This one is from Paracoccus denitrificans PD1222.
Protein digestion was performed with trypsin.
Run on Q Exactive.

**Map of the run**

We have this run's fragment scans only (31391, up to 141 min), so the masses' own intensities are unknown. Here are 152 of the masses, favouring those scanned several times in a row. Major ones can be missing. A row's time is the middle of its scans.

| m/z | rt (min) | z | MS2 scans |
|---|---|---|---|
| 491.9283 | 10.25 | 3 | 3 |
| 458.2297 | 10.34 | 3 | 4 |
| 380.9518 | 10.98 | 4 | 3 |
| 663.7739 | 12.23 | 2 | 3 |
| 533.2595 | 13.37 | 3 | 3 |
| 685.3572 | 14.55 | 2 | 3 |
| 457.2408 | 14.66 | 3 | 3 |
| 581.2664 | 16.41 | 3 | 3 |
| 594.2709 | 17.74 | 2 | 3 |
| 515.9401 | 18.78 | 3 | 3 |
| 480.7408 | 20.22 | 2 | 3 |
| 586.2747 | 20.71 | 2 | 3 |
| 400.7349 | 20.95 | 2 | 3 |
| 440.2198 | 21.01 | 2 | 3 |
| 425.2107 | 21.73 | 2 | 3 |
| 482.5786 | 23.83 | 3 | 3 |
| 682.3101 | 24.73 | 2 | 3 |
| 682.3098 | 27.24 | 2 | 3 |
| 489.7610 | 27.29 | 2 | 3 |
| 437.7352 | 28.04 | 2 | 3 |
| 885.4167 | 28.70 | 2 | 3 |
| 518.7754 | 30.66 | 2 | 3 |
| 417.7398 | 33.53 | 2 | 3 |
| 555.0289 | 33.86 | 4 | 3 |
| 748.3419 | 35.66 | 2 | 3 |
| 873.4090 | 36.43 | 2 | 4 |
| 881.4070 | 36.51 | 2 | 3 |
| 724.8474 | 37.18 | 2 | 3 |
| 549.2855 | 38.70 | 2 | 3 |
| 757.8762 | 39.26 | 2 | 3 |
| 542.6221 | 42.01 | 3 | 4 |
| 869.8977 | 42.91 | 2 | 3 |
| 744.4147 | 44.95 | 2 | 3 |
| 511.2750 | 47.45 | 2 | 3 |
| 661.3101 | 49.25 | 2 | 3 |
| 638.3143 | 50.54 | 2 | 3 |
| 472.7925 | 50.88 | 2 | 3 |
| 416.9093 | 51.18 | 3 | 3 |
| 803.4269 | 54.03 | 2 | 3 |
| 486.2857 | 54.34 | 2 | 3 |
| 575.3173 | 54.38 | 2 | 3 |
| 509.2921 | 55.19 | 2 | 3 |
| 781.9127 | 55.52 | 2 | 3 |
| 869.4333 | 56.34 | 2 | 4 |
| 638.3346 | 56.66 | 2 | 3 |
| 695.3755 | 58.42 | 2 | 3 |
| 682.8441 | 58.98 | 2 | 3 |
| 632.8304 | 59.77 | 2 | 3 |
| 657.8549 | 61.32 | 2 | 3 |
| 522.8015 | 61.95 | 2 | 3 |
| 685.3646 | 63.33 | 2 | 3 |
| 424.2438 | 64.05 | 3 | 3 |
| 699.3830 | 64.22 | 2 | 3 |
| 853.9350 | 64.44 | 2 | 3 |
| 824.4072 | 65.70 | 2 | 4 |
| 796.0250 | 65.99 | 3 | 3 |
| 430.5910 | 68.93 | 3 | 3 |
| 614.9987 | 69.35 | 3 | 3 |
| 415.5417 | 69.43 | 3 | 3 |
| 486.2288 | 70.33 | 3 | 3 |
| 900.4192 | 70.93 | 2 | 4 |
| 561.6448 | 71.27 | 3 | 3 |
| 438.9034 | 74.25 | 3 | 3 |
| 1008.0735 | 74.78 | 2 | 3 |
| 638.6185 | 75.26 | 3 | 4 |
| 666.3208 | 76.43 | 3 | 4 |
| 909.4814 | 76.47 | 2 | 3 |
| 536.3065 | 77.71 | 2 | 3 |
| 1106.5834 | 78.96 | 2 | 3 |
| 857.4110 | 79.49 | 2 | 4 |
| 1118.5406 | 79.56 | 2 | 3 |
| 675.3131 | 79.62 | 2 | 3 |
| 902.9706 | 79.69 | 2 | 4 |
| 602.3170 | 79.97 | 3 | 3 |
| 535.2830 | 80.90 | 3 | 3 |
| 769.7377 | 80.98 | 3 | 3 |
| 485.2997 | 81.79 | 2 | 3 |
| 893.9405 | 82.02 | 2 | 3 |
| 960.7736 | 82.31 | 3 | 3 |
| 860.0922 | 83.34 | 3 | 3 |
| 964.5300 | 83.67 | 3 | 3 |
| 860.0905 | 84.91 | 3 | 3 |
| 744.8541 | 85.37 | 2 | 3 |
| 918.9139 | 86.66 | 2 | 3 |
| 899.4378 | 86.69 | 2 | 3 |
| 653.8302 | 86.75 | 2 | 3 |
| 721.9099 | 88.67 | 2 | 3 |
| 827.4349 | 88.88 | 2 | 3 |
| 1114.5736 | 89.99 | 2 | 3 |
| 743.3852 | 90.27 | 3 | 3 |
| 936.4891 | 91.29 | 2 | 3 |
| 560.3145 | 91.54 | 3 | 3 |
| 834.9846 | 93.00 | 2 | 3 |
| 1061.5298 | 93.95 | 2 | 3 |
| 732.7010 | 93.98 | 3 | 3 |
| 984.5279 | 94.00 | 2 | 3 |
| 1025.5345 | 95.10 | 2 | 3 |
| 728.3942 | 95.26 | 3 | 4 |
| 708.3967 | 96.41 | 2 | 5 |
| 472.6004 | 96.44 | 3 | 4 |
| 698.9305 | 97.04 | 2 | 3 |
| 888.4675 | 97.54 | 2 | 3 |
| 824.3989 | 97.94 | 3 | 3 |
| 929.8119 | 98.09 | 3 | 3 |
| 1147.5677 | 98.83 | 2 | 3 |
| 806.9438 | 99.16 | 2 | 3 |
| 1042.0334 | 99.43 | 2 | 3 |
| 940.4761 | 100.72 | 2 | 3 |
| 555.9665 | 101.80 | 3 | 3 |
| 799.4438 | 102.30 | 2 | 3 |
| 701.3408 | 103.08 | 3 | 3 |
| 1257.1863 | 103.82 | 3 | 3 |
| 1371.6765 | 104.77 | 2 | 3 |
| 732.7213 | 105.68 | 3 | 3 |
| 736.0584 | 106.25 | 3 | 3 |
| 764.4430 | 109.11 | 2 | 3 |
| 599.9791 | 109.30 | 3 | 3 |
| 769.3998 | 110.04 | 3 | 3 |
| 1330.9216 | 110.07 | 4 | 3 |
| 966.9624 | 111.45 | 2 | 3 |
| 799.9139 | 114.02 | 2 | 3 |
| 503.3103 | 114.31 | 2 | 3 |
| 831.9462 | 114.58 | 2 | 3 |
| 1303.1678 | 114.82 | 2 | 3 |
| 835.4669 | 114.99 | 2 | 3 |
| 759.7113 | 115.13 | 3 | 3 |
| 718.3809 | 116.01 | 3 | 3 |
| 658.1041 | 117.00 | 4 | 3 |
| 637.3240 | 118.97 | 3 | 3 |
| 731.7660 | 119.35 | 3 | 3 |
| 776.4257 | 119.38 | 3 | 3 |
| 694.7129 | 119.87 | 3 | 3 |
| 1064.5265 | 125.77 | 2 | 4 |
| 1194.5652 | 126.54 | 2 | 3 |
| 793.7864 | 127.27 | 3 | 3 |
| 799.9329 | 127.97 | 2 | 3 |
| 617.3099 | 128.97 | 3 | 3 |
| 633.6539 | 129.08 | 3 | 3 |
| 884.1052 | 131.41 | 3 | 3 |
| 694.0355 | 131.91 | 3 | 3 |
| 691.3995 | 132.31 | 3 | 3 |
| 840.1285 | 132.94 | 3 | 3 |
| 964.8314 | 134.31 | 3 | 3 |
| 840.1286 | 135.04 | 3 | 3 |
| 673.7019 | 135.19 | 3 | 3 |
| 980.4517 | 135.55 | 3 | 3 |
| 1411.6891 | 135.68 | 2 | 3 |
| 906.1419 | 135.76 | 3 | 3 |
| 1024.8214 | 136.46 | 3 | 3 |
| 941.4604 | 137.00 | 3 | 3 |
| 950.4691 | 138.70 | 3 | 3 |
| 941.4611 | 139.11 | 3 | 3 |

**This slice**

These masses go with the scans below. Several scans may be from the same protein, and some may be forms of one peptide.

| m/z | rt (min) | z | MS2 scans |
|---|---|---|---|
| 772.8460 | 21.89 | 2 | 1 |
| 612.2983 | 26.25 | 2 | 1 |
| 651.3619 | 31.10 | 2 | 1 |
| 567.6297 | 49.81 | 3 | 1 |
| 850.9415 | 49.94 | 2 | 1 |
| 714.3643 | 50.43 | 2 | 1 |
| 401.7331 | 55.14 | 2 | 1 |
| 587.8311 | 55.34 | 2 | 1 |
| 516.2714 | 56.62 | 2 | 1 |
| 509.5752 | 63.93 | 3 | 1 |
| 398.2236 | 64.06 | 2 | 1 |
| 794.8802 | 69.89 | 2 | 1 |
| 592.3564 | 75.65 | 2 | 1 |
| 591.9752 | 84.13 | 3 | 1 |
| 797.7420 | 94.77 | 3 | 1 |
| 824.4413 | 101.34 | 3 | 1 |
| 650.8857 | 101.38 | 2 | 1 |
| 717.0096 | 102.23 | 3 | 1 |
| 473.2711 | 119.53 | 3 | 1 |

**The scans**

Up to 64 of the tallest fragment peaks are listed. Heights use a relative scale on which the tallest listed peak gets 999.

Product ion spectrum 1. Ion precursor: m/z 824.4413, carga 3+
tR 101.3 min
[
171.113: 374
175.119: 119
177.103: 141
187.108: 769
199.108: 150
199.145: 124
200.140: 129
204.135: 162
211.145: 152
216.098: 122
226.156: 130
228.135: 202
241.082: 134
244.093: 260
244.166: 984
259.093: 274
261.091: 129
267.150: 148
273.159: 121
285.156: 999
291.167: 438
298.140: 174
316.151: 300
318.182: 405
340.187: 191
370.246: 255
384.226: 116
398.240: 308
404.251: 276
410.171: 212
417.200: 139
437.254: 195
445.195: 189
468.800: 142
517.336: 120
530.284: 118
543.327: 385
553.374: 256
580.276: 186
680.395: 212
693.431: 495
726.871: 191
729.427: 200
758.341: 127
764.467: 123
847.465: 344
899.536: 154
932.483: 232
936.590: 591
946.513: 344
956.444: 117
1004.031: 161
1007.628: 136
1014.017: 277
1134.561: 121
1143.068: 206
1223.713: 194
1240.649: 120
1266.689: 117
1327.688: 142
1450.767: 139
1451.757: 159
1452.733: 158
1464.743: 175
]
Rank 1: LGFFDPTPIEMSEAPTGKPLVPK (very likely, 90%)
Peak assignments: 244.166 -> y2, 553.374 -> y5, 936.590 -> y9, 468.800 -> y9 2+, 1007.628 -> y10, 1223.713 -> y12, 847.465 -> y16 2+, 946.513 -> y18 2+, 1004.031 -> y19 2+, 171.113 -> b2, 318.182 -> b3, 580.276 -> b5, 226.156 -> y2-H2O, 298.140 -> EAP internal, 340.187 -> PIE internal, 384.226 -> PTGK internal, 410.171 -> FFD internal

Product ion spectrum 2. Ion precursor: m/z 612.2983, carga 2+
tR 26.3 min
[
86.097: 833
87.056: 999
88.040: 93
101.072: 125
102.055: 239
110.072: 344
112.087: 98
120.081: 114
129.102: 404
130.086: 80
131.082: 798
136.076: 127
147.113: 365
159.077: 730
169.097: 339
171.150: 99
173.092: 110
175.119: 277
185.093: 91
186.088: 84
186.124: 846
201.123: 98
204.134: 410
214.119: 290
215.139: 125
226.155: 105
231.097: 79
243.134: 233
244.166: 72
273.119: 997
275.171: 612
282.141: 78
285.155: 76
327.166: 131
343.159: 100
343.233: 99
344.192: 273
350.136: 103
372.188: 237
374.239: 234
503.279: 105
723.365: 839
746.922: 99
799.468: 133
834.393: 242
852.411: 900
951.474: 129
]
Rank 1: SANVEGYEVAGK (near certain, 99%)
Peak assignments: 147.113 -> y1, 204.134 -> y2, 275.171 -> y3, 374.239 -> y4, 503.279 -> y5, 723.365 -> y7, 852.411 -> y8, 951.474 -> y9, 159.077 -> b2, 273.119 -> b3, 372.188 -> b4, 129.102 -> y1-H2O, 130.086 -> y1-NH3, 186.124 -> y2-H2O, 834.393 -> y8-H2O, 131.082 -> a2, 344.192 -> a4, 186.088 -> AN internal, 214.119 -> NV internal, 285.155 -> ANV internal, 343.159 -> NVE internal, 350.136 -> EGY internal, 87.056 -> immonium N, 102.055 -> immonium E, 136.076 -> immonium Y

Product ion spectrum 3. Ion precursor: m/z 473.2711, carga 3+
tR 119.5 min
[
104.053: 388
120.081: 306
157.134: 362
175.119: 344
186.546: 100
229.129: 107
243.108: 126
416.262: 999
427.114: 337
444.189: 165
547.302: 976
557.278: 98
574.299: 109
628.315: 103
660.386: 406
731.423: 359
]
Rank 1: IANGAFLAIMGLAR (very likely, 90%)
Peak assignments: 175.119 -> y1, 416.262 -> y4, 547.302 -> y5, 660.386 -> y6, 731.423 -> y7, 574.299 -> b6, 229.129 -> y2-NH3, 557.278 -> b6-NH3, 157.134 -> a2, 243.108 -> ANG internal, 104.053 -> immonium M, 120.081 -> immonium F

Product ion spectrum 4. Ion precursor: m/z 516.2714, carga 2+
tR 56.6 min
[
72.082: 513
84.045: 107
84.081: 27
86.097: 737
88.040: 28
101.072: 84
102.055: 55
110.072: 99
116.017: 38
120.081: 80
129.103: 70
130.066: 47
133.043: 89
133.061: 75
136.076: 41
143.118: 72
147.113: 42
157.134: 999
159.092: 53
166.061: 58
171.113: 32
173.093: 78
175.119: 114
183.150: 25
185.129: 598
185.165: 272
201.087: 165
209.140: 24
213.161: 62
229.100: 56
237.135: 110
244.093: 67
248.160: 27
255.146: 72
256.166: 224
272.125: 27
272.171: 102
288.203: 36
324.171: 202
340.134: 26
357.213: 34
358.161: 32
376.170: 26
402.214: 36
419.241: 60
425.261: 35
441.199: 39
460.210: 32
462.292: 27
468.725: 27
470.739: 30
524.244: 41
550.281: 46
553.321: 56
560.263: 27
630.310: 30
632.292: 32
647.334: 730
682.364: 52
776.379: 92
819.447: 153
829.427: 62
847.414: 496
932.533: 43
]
Rank 1: AIAEPMFPR (near certain, 99%)
Peak assignments: 175.119 -> y1, 272.171 -> y2, 419.241 -> y3, 550.281 -> y4, 647.334 -> y5, 324.171 -> y5 2+, 776.379 -> y6, 847.414 -> y7, 185.129 -> b2, 256.166 -> b3, 255.146 -> y2-NH3, 402.214 -> y3-NH3, 630.310 -> y5-NH3, 157.134 -> a2, 173.093 -> AE-CO internal, 201.087 -> AE internal, 229.100 -> PM internal, 376.170 -> PMF internal, 84.045 -> immonium E-H2O, 86.097 -> immonium L/I, 102.055 -> immonium E, 120.081 -> immonium F

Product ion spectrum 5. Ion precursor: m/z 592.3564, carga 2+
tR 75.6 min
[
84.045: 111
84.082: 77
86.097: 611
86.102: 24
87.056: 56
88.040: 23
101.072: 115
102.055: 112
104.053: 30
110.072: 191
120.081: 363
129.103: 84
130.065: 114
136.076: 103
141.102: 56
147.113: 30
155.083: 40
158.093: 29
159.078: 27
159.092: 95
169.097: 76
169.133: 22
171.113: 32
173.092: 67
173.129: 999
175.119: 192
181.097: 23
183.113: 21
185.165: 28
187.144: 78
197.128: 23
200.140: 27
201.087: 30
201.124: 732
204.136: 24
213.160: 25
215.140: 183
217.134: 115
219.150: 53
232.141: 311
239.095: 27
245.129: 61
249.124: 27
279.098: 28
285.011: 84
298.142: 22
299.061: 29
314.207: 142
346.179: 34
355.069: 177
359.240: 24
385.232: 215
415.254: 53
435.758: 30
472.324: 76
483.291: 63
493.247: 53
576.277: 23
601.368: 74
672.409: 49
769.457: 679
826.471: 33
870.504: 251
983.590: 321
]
Rank 1: TVLTPAELALR (near certain, 99%)
Peak assignments: 175.119 -> y1, 359.240 -> y3, 472.324 -> y4, 601.368 -> y5, 672.409 -> y6, 769.457 -> y7, 385.232 -> y7 2+, 870.504 -> y8, 435.758 -> y8 2+, 983.590 -> y9, 201.124 -> b2, 314.207 -> b3, 415.254 -> b4, 158.093 -> y1-NH3, 483.291 -> y9-H2O 2+, 183.113 -> b2-H2O, 173.129 -> a2, 141.102 -> PA-CO internal, 169.097 -> PA internal, 173.092 -> AE-CO internal, 185.165 -> VL-CO internal, 187.144 -> LT-CO internal, 197.128 -> LT-H2O internal, 201.087 -> AE internal, 213.160 -> VL internal, 215.140 -> LT internal, 298.142 -> PAE internal, 84.045 -> immonium E-H2O, 86.097 -> immonium L/I, 102.055 -> immonium E

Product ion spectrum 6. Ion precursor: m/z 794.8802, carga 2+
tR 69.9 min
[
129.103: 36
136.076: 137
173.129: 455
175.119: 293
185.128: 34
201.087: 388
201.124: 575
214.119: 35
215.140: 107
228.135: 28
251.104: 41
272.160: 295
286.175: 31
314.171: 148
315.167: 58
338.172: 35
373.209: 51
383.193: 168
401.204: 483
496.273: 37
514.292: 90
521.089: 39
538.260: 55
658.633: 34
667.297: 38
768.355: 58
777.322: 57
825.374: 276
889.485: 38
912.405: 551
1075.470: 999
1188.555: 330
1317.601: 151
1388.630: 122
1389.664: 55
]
Rank 1: SLAEIYSGTEFTDR (near certain, 99%)
Peak assignments: 175.119 -> y1, 538.260 -> y4, 768.355 -> y6, 825.374 -> y7, 912.405 -> y8, 1075.470 -> y9, 1188.555 -> y10, 1317.601 -> y11, 1388.630 -> y12, 201.124 -> b2, 272.160 -> b3, 401.204 -> b4, 514.292 -> b5, 383.193 -> b4-H2O, 496.273 -> b5-H2O, 173.129 -> a2, 373.209 -> a4, 185.128 -> LA internal, 201.087 -> AE internal, 251.104 -> YS internal, 314.171 -> LAE internal, 136.076 -> immonium Y

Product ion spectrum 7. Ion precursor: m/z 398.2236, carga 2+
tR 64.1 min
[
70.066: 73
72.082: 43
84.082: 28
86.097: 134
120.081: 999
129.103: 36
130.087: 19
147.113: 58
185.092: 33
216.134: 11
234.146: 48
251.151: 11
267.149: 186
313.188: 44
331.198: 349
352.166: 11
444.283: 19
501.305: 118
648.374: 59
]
Rank 1: FFGLPSK (near certain, 99%)
Peak assignments: 147.113 -> y1, 234.146 -> y2, 331.198 -> y3, 444.283 -> y4, 501.305 -> y5, 648.374 -> y6, 352.166 -> b3, 129.103 -> y1-H2O, 130.087 -> y1-NH3, 216.134 -> y2-H2O, 313.188 -> y3-H2O, 267.149 -> a2, 185.092 -> PS internal, 70.066 -> immonium P, 84.082 -> immonium K-NH3, 86.097 -> immonium L/I, 120.081 -> immonium F

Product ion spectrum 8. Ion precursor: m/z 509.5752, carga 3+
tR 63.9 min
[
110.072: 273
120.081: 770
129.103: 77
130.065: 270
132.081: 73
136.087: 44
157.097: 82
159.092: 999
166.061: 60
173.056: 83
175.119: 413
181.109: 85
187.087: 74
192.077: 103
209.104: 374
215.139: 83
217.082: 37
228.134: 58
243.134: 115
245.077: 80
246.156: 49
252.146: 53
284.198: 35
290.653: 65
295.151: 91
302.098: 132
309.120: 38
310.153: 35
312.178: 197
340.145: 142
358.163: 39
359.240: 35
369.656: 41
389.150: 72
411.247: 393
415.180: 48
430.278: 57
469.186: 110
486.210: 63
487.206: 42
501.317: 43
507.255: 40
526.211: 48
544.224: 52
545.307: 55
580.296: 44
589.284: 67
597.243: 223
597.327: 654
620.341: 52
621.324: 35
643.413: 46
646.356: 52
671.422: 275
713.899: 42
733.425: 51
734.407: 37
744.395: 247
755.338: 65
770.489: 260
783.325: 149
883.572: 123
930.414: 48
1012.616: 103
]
Rank 1: AHMEQWFWVHR (near certain, 99%)
Peak assignments: 175.119 -> y1, 312.178 -> y2, 411.247 -> y3, 597.327 -> y4, 744.395 -> y5, 209.104 -> b2, 340.145 -> b3, 469.186 -> b4, 597.243 -> b5, 783.325 -> b6, 295.151 -> y2-NH3, 580.296 -> y4-NH3, 290.653 -> y4-NH3 2+, 181.109 -> a2, 389.150 -> MEQ internal, 526.211 -> HMEQ internal, 110.072 -> immonium H, 120.081 -> immonium F, 159.092 -> immonium W

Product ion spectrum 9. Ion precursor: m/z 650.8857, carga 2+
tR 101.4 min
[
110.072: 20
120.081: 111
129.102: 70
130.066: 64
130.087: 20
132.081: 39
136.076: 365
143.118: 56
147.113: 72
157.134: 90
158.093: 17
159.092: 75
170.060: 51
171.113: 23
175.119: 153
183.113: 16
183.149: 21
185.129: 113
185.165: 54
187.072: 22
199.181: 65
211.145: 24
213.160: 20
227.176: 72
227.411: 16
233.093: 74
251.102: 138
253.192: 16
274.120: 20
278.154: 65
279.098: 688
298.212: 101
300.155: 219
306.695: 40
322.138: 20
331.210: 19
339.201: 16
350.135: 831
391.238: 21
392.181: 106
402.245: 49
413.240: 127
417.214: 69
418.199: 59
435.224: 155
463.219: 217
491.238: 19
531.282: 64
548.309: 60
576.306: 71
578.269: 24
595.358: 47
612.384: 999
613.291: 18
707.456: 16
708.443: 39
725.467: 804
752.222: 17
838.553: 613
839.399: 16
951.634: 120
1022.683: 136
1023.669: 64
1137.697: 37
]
Rank 1: YDALILPIAGVR (near certain, 99%)
Peak assignments: 175.119 -> y1, 331.210 -> y3, 402.245 -> y4, 612.384 -> y6, 306.695 -> y6 2+, 725.467 -> y7, 838.553 -> y8, 951.634 -> y9, 1022.683 -> y10, 1137.697 -> y11, 279.098 -> b2, 350.135 -> b3, 463.219 -> b4, 576.306 -> b5, 158.093 -> y1-NH3, 595.358 -> y6-NH3, 708.443 -> y7-NH3, 251.102 -> a2, 322.138 -> a3, 435.224 -> a4, 548.309 -> a5, 157.134 -> AL-CO internal, 183.149 -> LP-CO internal, 185.129 -> AL internal, 187.072 -> DA internal, 199.181 -> LI-CO internal, 211.145 -> LP internal, 227.176 -> LI internal, 298.212 -> ALI internal, 300.155 -> DAL internal, 339.201 -> PIAG internal, 413.240 -> DALI internal, 136.076 -> immonium Y

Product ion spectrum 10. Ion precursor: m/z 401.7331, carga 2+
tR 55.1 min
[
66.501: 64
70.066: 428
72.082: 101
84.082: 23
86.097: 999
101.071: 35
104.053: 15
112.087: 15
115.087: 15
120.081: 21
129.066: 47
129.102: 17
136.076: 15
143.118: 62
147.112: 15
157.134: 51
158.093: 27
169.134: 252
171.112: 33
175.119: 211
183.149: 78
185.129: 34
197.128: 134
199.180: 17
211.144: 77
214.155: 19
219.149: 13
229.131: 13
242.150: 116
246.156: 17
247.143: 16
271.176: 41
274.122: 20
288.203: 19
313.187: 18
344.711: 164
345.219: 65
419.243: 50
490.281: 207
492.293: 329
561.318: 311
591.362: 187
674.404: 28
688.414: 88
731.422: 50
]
Rank 1: AGLAAMLR (near certain, 99%)
Peak assignments: 175.119 -> y1, 288.203 -> y2, 419.243 -> y3, 490.281 -> y4, 561.318 -> y5, 674.404 -> y6, 731.422 -> y7, 129.066 -> b2, 242.150 -> b3, 313.187 -> b4, 158.093 -> y1-NH3, 271.176 -> y2-NH3, 101.071 -> a2, 214.155 -> a3, 143.118 -> GL-CO internal, 157.134 -> LA-CO internal, 171.112 -> GL internal, 185.129 -> LA internal, 274.122 -> AAM internal, 86.097 -> immonium L/I, 104.053 -> immonium M, 112.087 -> immonium R-NH3

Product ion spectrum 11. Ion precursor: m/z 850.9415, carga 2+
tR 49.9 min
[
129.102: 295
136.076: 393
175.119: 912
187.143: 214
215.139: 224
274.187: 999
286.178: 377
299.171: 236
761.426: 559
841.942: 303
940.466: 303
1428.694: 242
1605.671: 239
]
Rank 1: ANLAMARPDLSASEVR (very likely, 90%)
Peak assignments: 175.119 -> y1, 274.187 -> y2, 299.171 -> b3, 940.466 -> b9, 841.942 -> precursor-H2O 2+

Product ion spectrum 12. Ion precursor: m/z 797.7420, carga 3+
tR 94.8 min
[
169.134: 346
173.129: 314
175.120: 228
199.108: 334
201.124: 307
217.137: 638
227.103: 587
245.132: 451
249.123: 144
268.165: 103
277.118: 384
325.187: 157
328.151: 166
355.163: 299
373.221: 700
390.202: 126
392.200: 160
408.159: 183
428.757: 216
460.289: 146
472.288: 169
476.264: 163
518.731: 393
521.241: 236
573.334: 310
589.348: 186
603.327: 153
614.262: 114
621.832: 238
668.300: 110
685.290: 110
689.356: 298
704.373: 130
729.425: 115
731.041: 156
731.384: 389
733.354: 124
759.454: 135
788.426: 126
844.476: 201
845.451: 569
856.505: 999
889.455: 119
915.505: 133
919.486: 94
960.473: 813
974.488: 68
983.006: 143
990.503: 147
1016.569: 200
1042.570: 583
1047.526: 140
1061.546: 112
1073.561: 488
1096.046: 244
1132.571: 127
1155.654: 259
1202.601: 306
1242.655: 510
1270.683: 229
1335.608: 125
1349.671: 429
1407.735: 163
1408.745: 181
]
Rank 1: ISPEQMQAVHDIGEPGLLFGPR (very likely, 95%)
Peak assignments: 175.120 -> y1, 476.264 -> y4, 589.348 -> y5, 759.454 -> y7, 856.505 -> y8, 428.757 -> y8 2+, 1042.570 -> y10, 1155.654 -> y11, 1270.683 -> y12, 1407.735 -> y13, 704.373 -> y13 2+, 983.006 -> y18 2+, 1047.526 -> y19 2+, 1096.046 -> y20 2+, 731.041 -> y20 3+, 201.124 -> b2, 974.488 -> y18-NH3 2+, 173.129 -> a2, 268.165 -> PGL internal, 355.163 -> PEQ internal, 614.262 -> PEQMQ internal, 1408.745 -> y13 iso1
Further peaks fit a co-eluting peptide: EKQDMAMEWIAATC[+57.0215]GVPLSTR, 3+, precursor 798.71. Ions: 573.334 -> y5, 729.425 -> y7, 889.455 -> y8, 990.503 -> y9, 1061.546 -> y10

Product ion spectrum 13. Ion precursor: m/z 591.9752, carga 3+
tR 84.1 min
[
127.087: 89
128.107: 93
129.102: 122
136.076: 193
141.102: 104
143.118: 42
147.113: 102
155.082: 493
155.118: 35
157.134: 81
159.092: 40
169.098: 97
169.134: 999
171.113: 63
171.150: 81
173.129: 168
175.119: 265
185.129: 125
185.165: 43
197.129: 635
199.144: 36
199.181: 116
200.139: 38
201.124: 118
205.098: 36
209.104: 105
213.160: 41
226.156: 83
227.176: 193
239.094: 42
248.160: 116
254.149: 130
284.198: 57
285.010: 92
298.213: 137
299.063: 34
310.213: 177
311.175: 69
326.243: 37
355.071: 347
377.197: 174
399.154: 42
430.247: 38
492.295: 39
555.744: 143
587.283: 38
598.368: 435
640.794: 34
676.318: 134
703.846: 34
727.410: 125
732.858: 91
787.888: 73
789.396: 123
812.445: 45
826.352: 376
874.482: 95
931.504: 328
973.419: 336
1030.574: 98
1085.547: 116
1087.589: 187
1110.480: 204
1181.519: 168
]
Rank 1: PVILAVAHFGNYDAMR (near certain, 99%)
Peak assignments: 175.119 -> y1, 377.197 -> y3, 826.352 -> y7, 973.419 -> y8, 1110.480 -> y9, 555.744 -> y9 2+, 1181.519 -> y10, 640.794 -> y11 2+, 676.318 -> y12 2+, 732.858 -> y13 2+, 789.396 -> y14 2+, 197.129 -> b2, 310.213 -> b3, 169.134 -> a2, 143.118 -> AV-CO internal, 157.134 -> LA-CO internal, 171.113 -> AV internal, 185.129 -> LA internal, 185.165 -> VI-CO internal, 199.181 -> IL-CO internal, 205.098 -> FG internal, 209.104 -> AH internal, 213.160 -> VI internal, 227.176 -> IL internal, 284.198 -> LAV internal, 298.213 -> ILA internal, 326.243 -> VIL internal, 136.076 -> immonium Y

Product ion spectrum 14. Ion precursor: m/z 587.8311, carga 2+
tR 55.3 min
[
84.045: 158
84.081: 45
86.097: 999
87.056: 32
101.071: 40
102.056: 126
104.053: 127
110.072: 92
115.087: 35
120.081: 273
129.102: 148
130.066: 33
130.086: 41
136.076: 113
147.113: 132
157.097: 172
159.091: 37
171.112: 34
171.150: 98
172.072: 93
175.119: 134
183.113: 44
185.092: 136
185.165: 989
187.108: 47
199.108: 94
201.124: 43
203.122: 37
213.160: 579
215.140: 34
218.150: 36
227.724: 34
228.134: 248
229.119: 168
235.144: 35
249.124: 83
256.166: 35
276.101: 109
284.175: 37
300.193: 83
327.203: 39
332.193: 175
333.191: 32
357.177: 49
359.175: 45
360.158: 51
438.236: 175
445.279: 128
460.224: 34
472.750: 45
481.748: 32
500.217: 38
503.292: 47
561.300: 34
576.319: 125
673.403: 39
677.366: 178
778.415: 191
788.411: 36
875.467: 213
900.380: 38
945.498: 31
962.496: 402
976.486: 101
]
Rank 1: LVSPTTMINAK (near certain, 99%)
Peak assignments: 147.113 -> y1, 218.150 -> y2, 332.193 -> y3, 445.279 -> y4, 576.319 -> y5, 677.366 -> y6, 778.415 -> y7, 875.467 -> y8, 438.236 -> y8 2+, 962.496 -> y9, 481.748 -> y9 2+, 213.160 -> b2, 300.193 -> b3, 129.102 -> y1-H2O, 130.086 -> y1-NH3, 201.124 -> y2-NH3, 472.750 -> y9-H2O 2+, 185.165 -> a2, 157.097 -> SP-CO internal, 171.112 -> PT-CO internal, 185.092 -> SP internal, 187.108 -> VS internal, 199.108 -> PT internal, 228.134 -> IN internal, 359.175 -> MIN internal, 460.224 -> TMIN internal, 84.081 -> immonium K-NH3, 86.097 -> immonium L/I, 87.056 -> immonium N, 104.053 -> immonium M

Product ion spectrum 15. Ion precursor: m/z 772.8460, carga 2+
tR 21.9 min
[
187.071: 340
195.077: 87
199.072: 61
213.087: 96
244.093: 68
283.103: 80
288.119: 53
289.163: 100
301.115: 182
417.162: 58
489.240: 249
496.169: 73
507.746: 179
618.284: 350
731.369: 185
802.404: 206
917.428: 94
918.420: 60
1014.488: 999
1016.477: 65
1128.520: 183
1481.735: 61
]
Rank 1: ETGENPDAIEAENR (near certain, 99%)
Peak assignments: 289.163 -> y2, 489.240 -> y4, 618.284 -> y5, 731.369 -> y6, 802.404 -> y7, 917.428 -> y8, 1014.488 -> y9, 507.746 -> y9 2+, 1128.520 -> y10, 288.119 -> b3, 417.162 -> b4, 213.087 -> b2-H2O, 187.071 -> GE internal, 244.093 -> EN internal, 283.103 -> GEN-H2O internal, 301.115 -> GEN internal

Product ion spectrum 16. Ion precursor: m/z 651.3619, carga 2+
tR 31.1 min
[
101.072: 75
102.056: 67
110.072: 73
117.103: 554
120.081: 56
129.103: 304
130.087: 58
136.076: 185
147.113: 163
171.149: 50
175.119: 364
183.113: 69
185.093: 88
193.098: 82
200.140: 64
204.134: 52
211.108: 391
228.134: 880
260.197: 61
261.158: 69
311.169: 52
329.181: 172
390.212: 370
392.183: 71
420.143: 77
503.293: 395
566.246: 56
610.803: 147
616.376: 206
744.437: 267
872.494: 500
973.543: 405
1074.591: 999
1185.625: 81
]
Rank 1: VQTTGAQIISQR (near certain, 99%)
Peak assignments: 175.119 -> y1, 390.212 -> y3, 503.293 -> y4, 616.376 -> y5, 744.437 -> y6, 872.494 -> y8, 973.543 -> y9, 1074.591 -> y10, 228.134 -> b2, 329.181 -> b3, 1185.625 -> y11-NH3, 211.108 -> b2-NH3, 311.169 -> b3-H2O, 200.140 -> a2, 101.072 -> immonium Q

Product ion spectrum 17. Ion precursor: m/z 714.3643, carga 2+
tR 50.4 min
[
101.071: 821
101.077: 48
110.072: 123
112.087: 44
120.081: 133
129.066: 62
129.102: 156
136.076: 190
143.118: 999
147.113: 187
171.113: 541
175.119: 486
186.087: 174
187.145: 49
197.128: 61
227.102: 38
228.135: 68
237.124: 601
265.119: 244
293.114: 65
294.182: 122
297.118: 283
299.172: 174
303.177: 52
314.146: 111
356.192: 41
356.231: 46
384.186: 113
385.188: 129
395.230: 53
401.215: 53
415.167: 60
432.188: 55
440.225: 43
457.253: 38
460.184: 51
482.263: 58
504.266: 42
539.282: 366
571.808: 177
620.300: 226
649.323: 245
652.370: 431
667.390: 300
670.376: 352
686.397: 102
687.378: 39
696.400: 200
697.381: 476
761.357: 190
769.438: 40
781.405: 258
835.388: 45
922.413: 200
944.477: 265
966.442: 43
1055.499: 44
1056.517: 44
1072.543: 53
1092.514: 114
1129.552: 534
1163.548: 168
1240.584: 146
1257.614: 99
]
Rank 1: AVQGQYELGSTFK (near certain, 99%)
Peak assignments: 147.113 -> y1, 294.182 -> y2, 395.230 -> y3, 482.263 -> y4, 539.282 -> y5, 652.370 -> y6, 781.405 -> y7, 944.477 -> y8, 1072.543 -> y9, 1129.552 -> y10, 1257.614 -> y11, 171.113 -> b2, 299.172 -> b3, 356.192 -> b4, 129.102 -> y1-H2O, 1055.499 -> y9-NH3, 1240.584 -> y11-NH3, 620.300 -> y11-H2O 2+, 143.118 -> a2, 186.087 -> QG internal, 228.135 -> VQ internal, 265.119 -> YE-CO internal, 293.114 -> YE internal, 314.146 -> QGQ internal, 101.071 -> immonium Q, 120.081 -> immonium F, 136.076 -> immonium Y

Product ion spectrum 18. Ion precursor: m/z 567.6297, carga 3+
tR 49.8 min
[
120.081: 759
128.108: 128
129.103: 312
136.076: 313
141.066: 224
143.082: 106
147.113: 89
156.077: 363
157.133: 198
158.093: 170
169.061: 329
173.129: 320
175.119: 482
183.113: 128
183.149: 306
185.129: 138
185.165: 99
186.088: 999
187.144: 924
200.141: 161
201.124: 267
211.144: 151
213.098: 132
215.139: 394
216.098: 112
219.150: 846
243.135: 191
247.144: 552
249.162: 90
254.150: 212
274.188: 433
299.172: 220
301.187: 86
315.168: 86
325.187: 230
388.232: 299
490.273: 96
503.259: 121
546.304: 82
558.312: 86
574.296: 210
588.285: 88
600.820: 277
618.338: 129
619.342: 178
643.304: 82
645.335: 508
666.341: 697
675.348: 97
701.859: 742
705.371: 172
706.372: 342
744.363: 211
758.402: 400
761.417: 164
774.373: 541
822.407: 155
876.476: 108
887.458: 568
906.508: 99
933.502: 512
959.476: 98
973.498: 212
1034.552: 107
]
Same neutral mass as scan 11, in a different charge state and at about the same time. Recurring here: scan 11's b3, y1 and y2.
Rank 1: ANLAMARPDLSASEVR (near certain, 99%)
Peak assignments: 175.119 -> y1, 274.188 -> y2, 761.417 -> y7, 973.498 -> y9, 600.820 -> y11 2+, 666.341 -> y12 2+, 701.859 -> y13 2+, 758.402 -> y14 2+, 186.088 -> b2, 299.172 -> b3, 169.061 -> b2-NH3, 158.093 -> a2

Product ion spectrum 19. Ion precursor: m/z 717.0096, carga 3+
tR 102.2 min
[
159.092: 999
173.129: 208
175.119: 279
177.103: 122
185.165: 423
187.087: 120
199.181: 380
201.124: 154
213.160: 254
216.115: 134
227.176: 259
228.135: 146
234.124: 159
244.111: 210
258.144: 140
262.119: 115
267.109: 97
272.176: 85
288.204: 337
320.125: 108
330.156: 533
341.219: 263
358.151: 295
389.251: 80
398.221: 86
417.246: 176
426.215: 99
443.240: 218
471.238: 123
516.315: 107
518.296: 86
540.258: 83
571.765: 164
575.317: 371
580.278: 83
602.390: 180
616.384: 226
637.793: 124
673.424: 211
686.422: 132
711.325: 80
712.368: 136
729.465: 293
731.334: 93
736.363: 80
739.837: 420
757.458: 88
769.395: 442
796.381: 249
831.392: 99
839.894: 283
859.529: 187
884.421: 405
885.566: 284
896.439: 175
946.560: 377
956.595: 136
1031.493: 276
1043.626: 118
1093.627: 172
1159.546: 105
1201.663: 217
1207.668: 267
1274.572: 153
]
Rank 1: GGGWLSLGFDQFDGHGTELR (near certain, 99%)
Peak assignments: 175.119 -> y1, 288.204 -> y2, 417.246 -> y3, 518.296 -> y4, 575.317 -> y5, 712.368 -> y6, 769.395 -> y7, 884.421 -> y8, 1031.493 -> y9, 1159.546 -> y10, 580.278 -> y10 2+, 1274.572 -> y11, 637.793 -> y11 2+, 711.325 -> y12 2+, 739.837 -> y13 2+, 796.381 -> y14 2+, 839.894 -> y15 2+, 896.439 -> y16 2+, 358.151 -> b4, 471.238 -> b5, 571.765 -> y10-NH3 2+, 540.258 -> b6-H2O, 330.156 -> a4, 443.240 -> a5, 173.129 -> LS-CO internal, 201.124 -> LS internal, 258.144 -> SLG internal, 320.125 -> GFD internal, 159.092 -> immonium W
Further peaks fit a co-eluting peptide: GPQSVFYGSNASAGVINIITR, 3+, precursor 717.71. Ions: 389.251 -> y3, 729.465 -> y6, 956.595 -> y9, 1043.626 -> y10

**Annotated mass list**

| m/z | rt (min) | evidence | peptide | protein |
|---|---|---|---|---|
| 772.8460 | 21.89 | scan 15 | ETGENPDAIEAENR | Peptidoglycan glycosyltransferase (A1AZK3) |
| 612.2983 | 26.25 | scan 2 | SANVEGYEVAGK | Peptidoglycan glycosyltransferase (A1AZK3) |
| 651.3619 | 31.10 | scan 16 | VQTTGAQIISQR | Peptidoglycan glycosyltransferase (A1AZK3) |
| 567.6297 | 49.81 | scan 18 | ANLAMARPDLSASEVR | Lipid A biosynthesis acyltransferase (A1B1I4) |
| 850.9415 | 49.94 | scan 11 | ANLAMARPDLSASEVR | Lipid A biosynthesis acyltransferase (A1B1I4) |
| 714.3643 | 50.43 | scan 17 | AVQGQYELGSTFK | Peptidoglycan glycosyltransferase (A1AZK3) |
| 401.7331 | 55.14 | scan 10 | AGLAAMLR | Lipid A biosynthesis acyltransferase (A1B1I4) |
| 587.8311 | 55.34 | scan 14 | LVSPTTMINAK | Peptidoglycan glycosyltransferase (A1AZK3) |
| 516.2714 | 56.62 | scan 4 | AIAEPMFPR | Lipid A biosynthesis acyltransferase (A1B1I4) |
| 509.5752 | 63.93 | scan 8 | AHMEQWFWVHR | Lipid A biosynthesis acyltransferase (A1B1I4) |
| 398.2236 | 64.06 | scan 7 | FFGLPSK | Lipid A biosynthesis acyltransferase (A1B1I4) |
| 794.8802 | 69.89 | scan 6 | SLAEIYSGTEFTDR | Lipid A biosynthesis acyltransferase (A1B1I4) |
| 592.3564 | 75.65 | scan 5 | TVLTPAELALR | Lipid A biosynthesis acyltransferase (A1B1I4) |
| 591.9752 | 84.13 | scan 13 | PVILAVAHFGNYDAMR | Lipid A biosynthesis acyltransferase (A1B1I4) |
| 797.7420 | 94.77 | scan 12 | ISPEQMQAVHDIGEPGLLFGPR | Peptidoglycan glycosyltransferase (A1AZK3) |
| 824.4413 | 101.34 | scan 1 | LGFFDPTPIEMSEAPTGKPLVPK | Peptidoglycan glycosyltransferase (A1AZK3) |
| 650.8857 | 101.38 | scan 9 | YDALILPIAGVR | Lipid A biosynthesis acyltransferase (A1B1I4) |
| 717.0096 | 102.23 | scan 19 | GGGWLSLGFDQFDGHGTELR | Lipid A biosynthesis acyltransferase (A1B1I4) |
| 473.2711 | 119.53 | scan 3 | IANGAFLAIMGLAR | Lipid A biosynthesis acyltransferase (A1B1I4) |

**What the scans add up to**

- Scans 1, 2, 12, 14, 15, 16 and 17: 7 peptides of Peptidoglycan glycosyltransferase (Pden_0585, A1AZK3). These scans cover residues 17-30, 80-91, 157-178, 304-316, 328-338, 392-414 and 491-502 of its 601 residues.
- Scans 3, 4, 5, 6, 7, 8, 9, 10, 11, 13, 18 and 19: 11 peptides of Lipid A biosynthesis acyltransferase (Pden_1273, A1B1I4). These scans cover residues 16-29, 60-75, 88-101, 125-140, 172-180, 183-190, 194-243 and 280-290 of its 296 residues.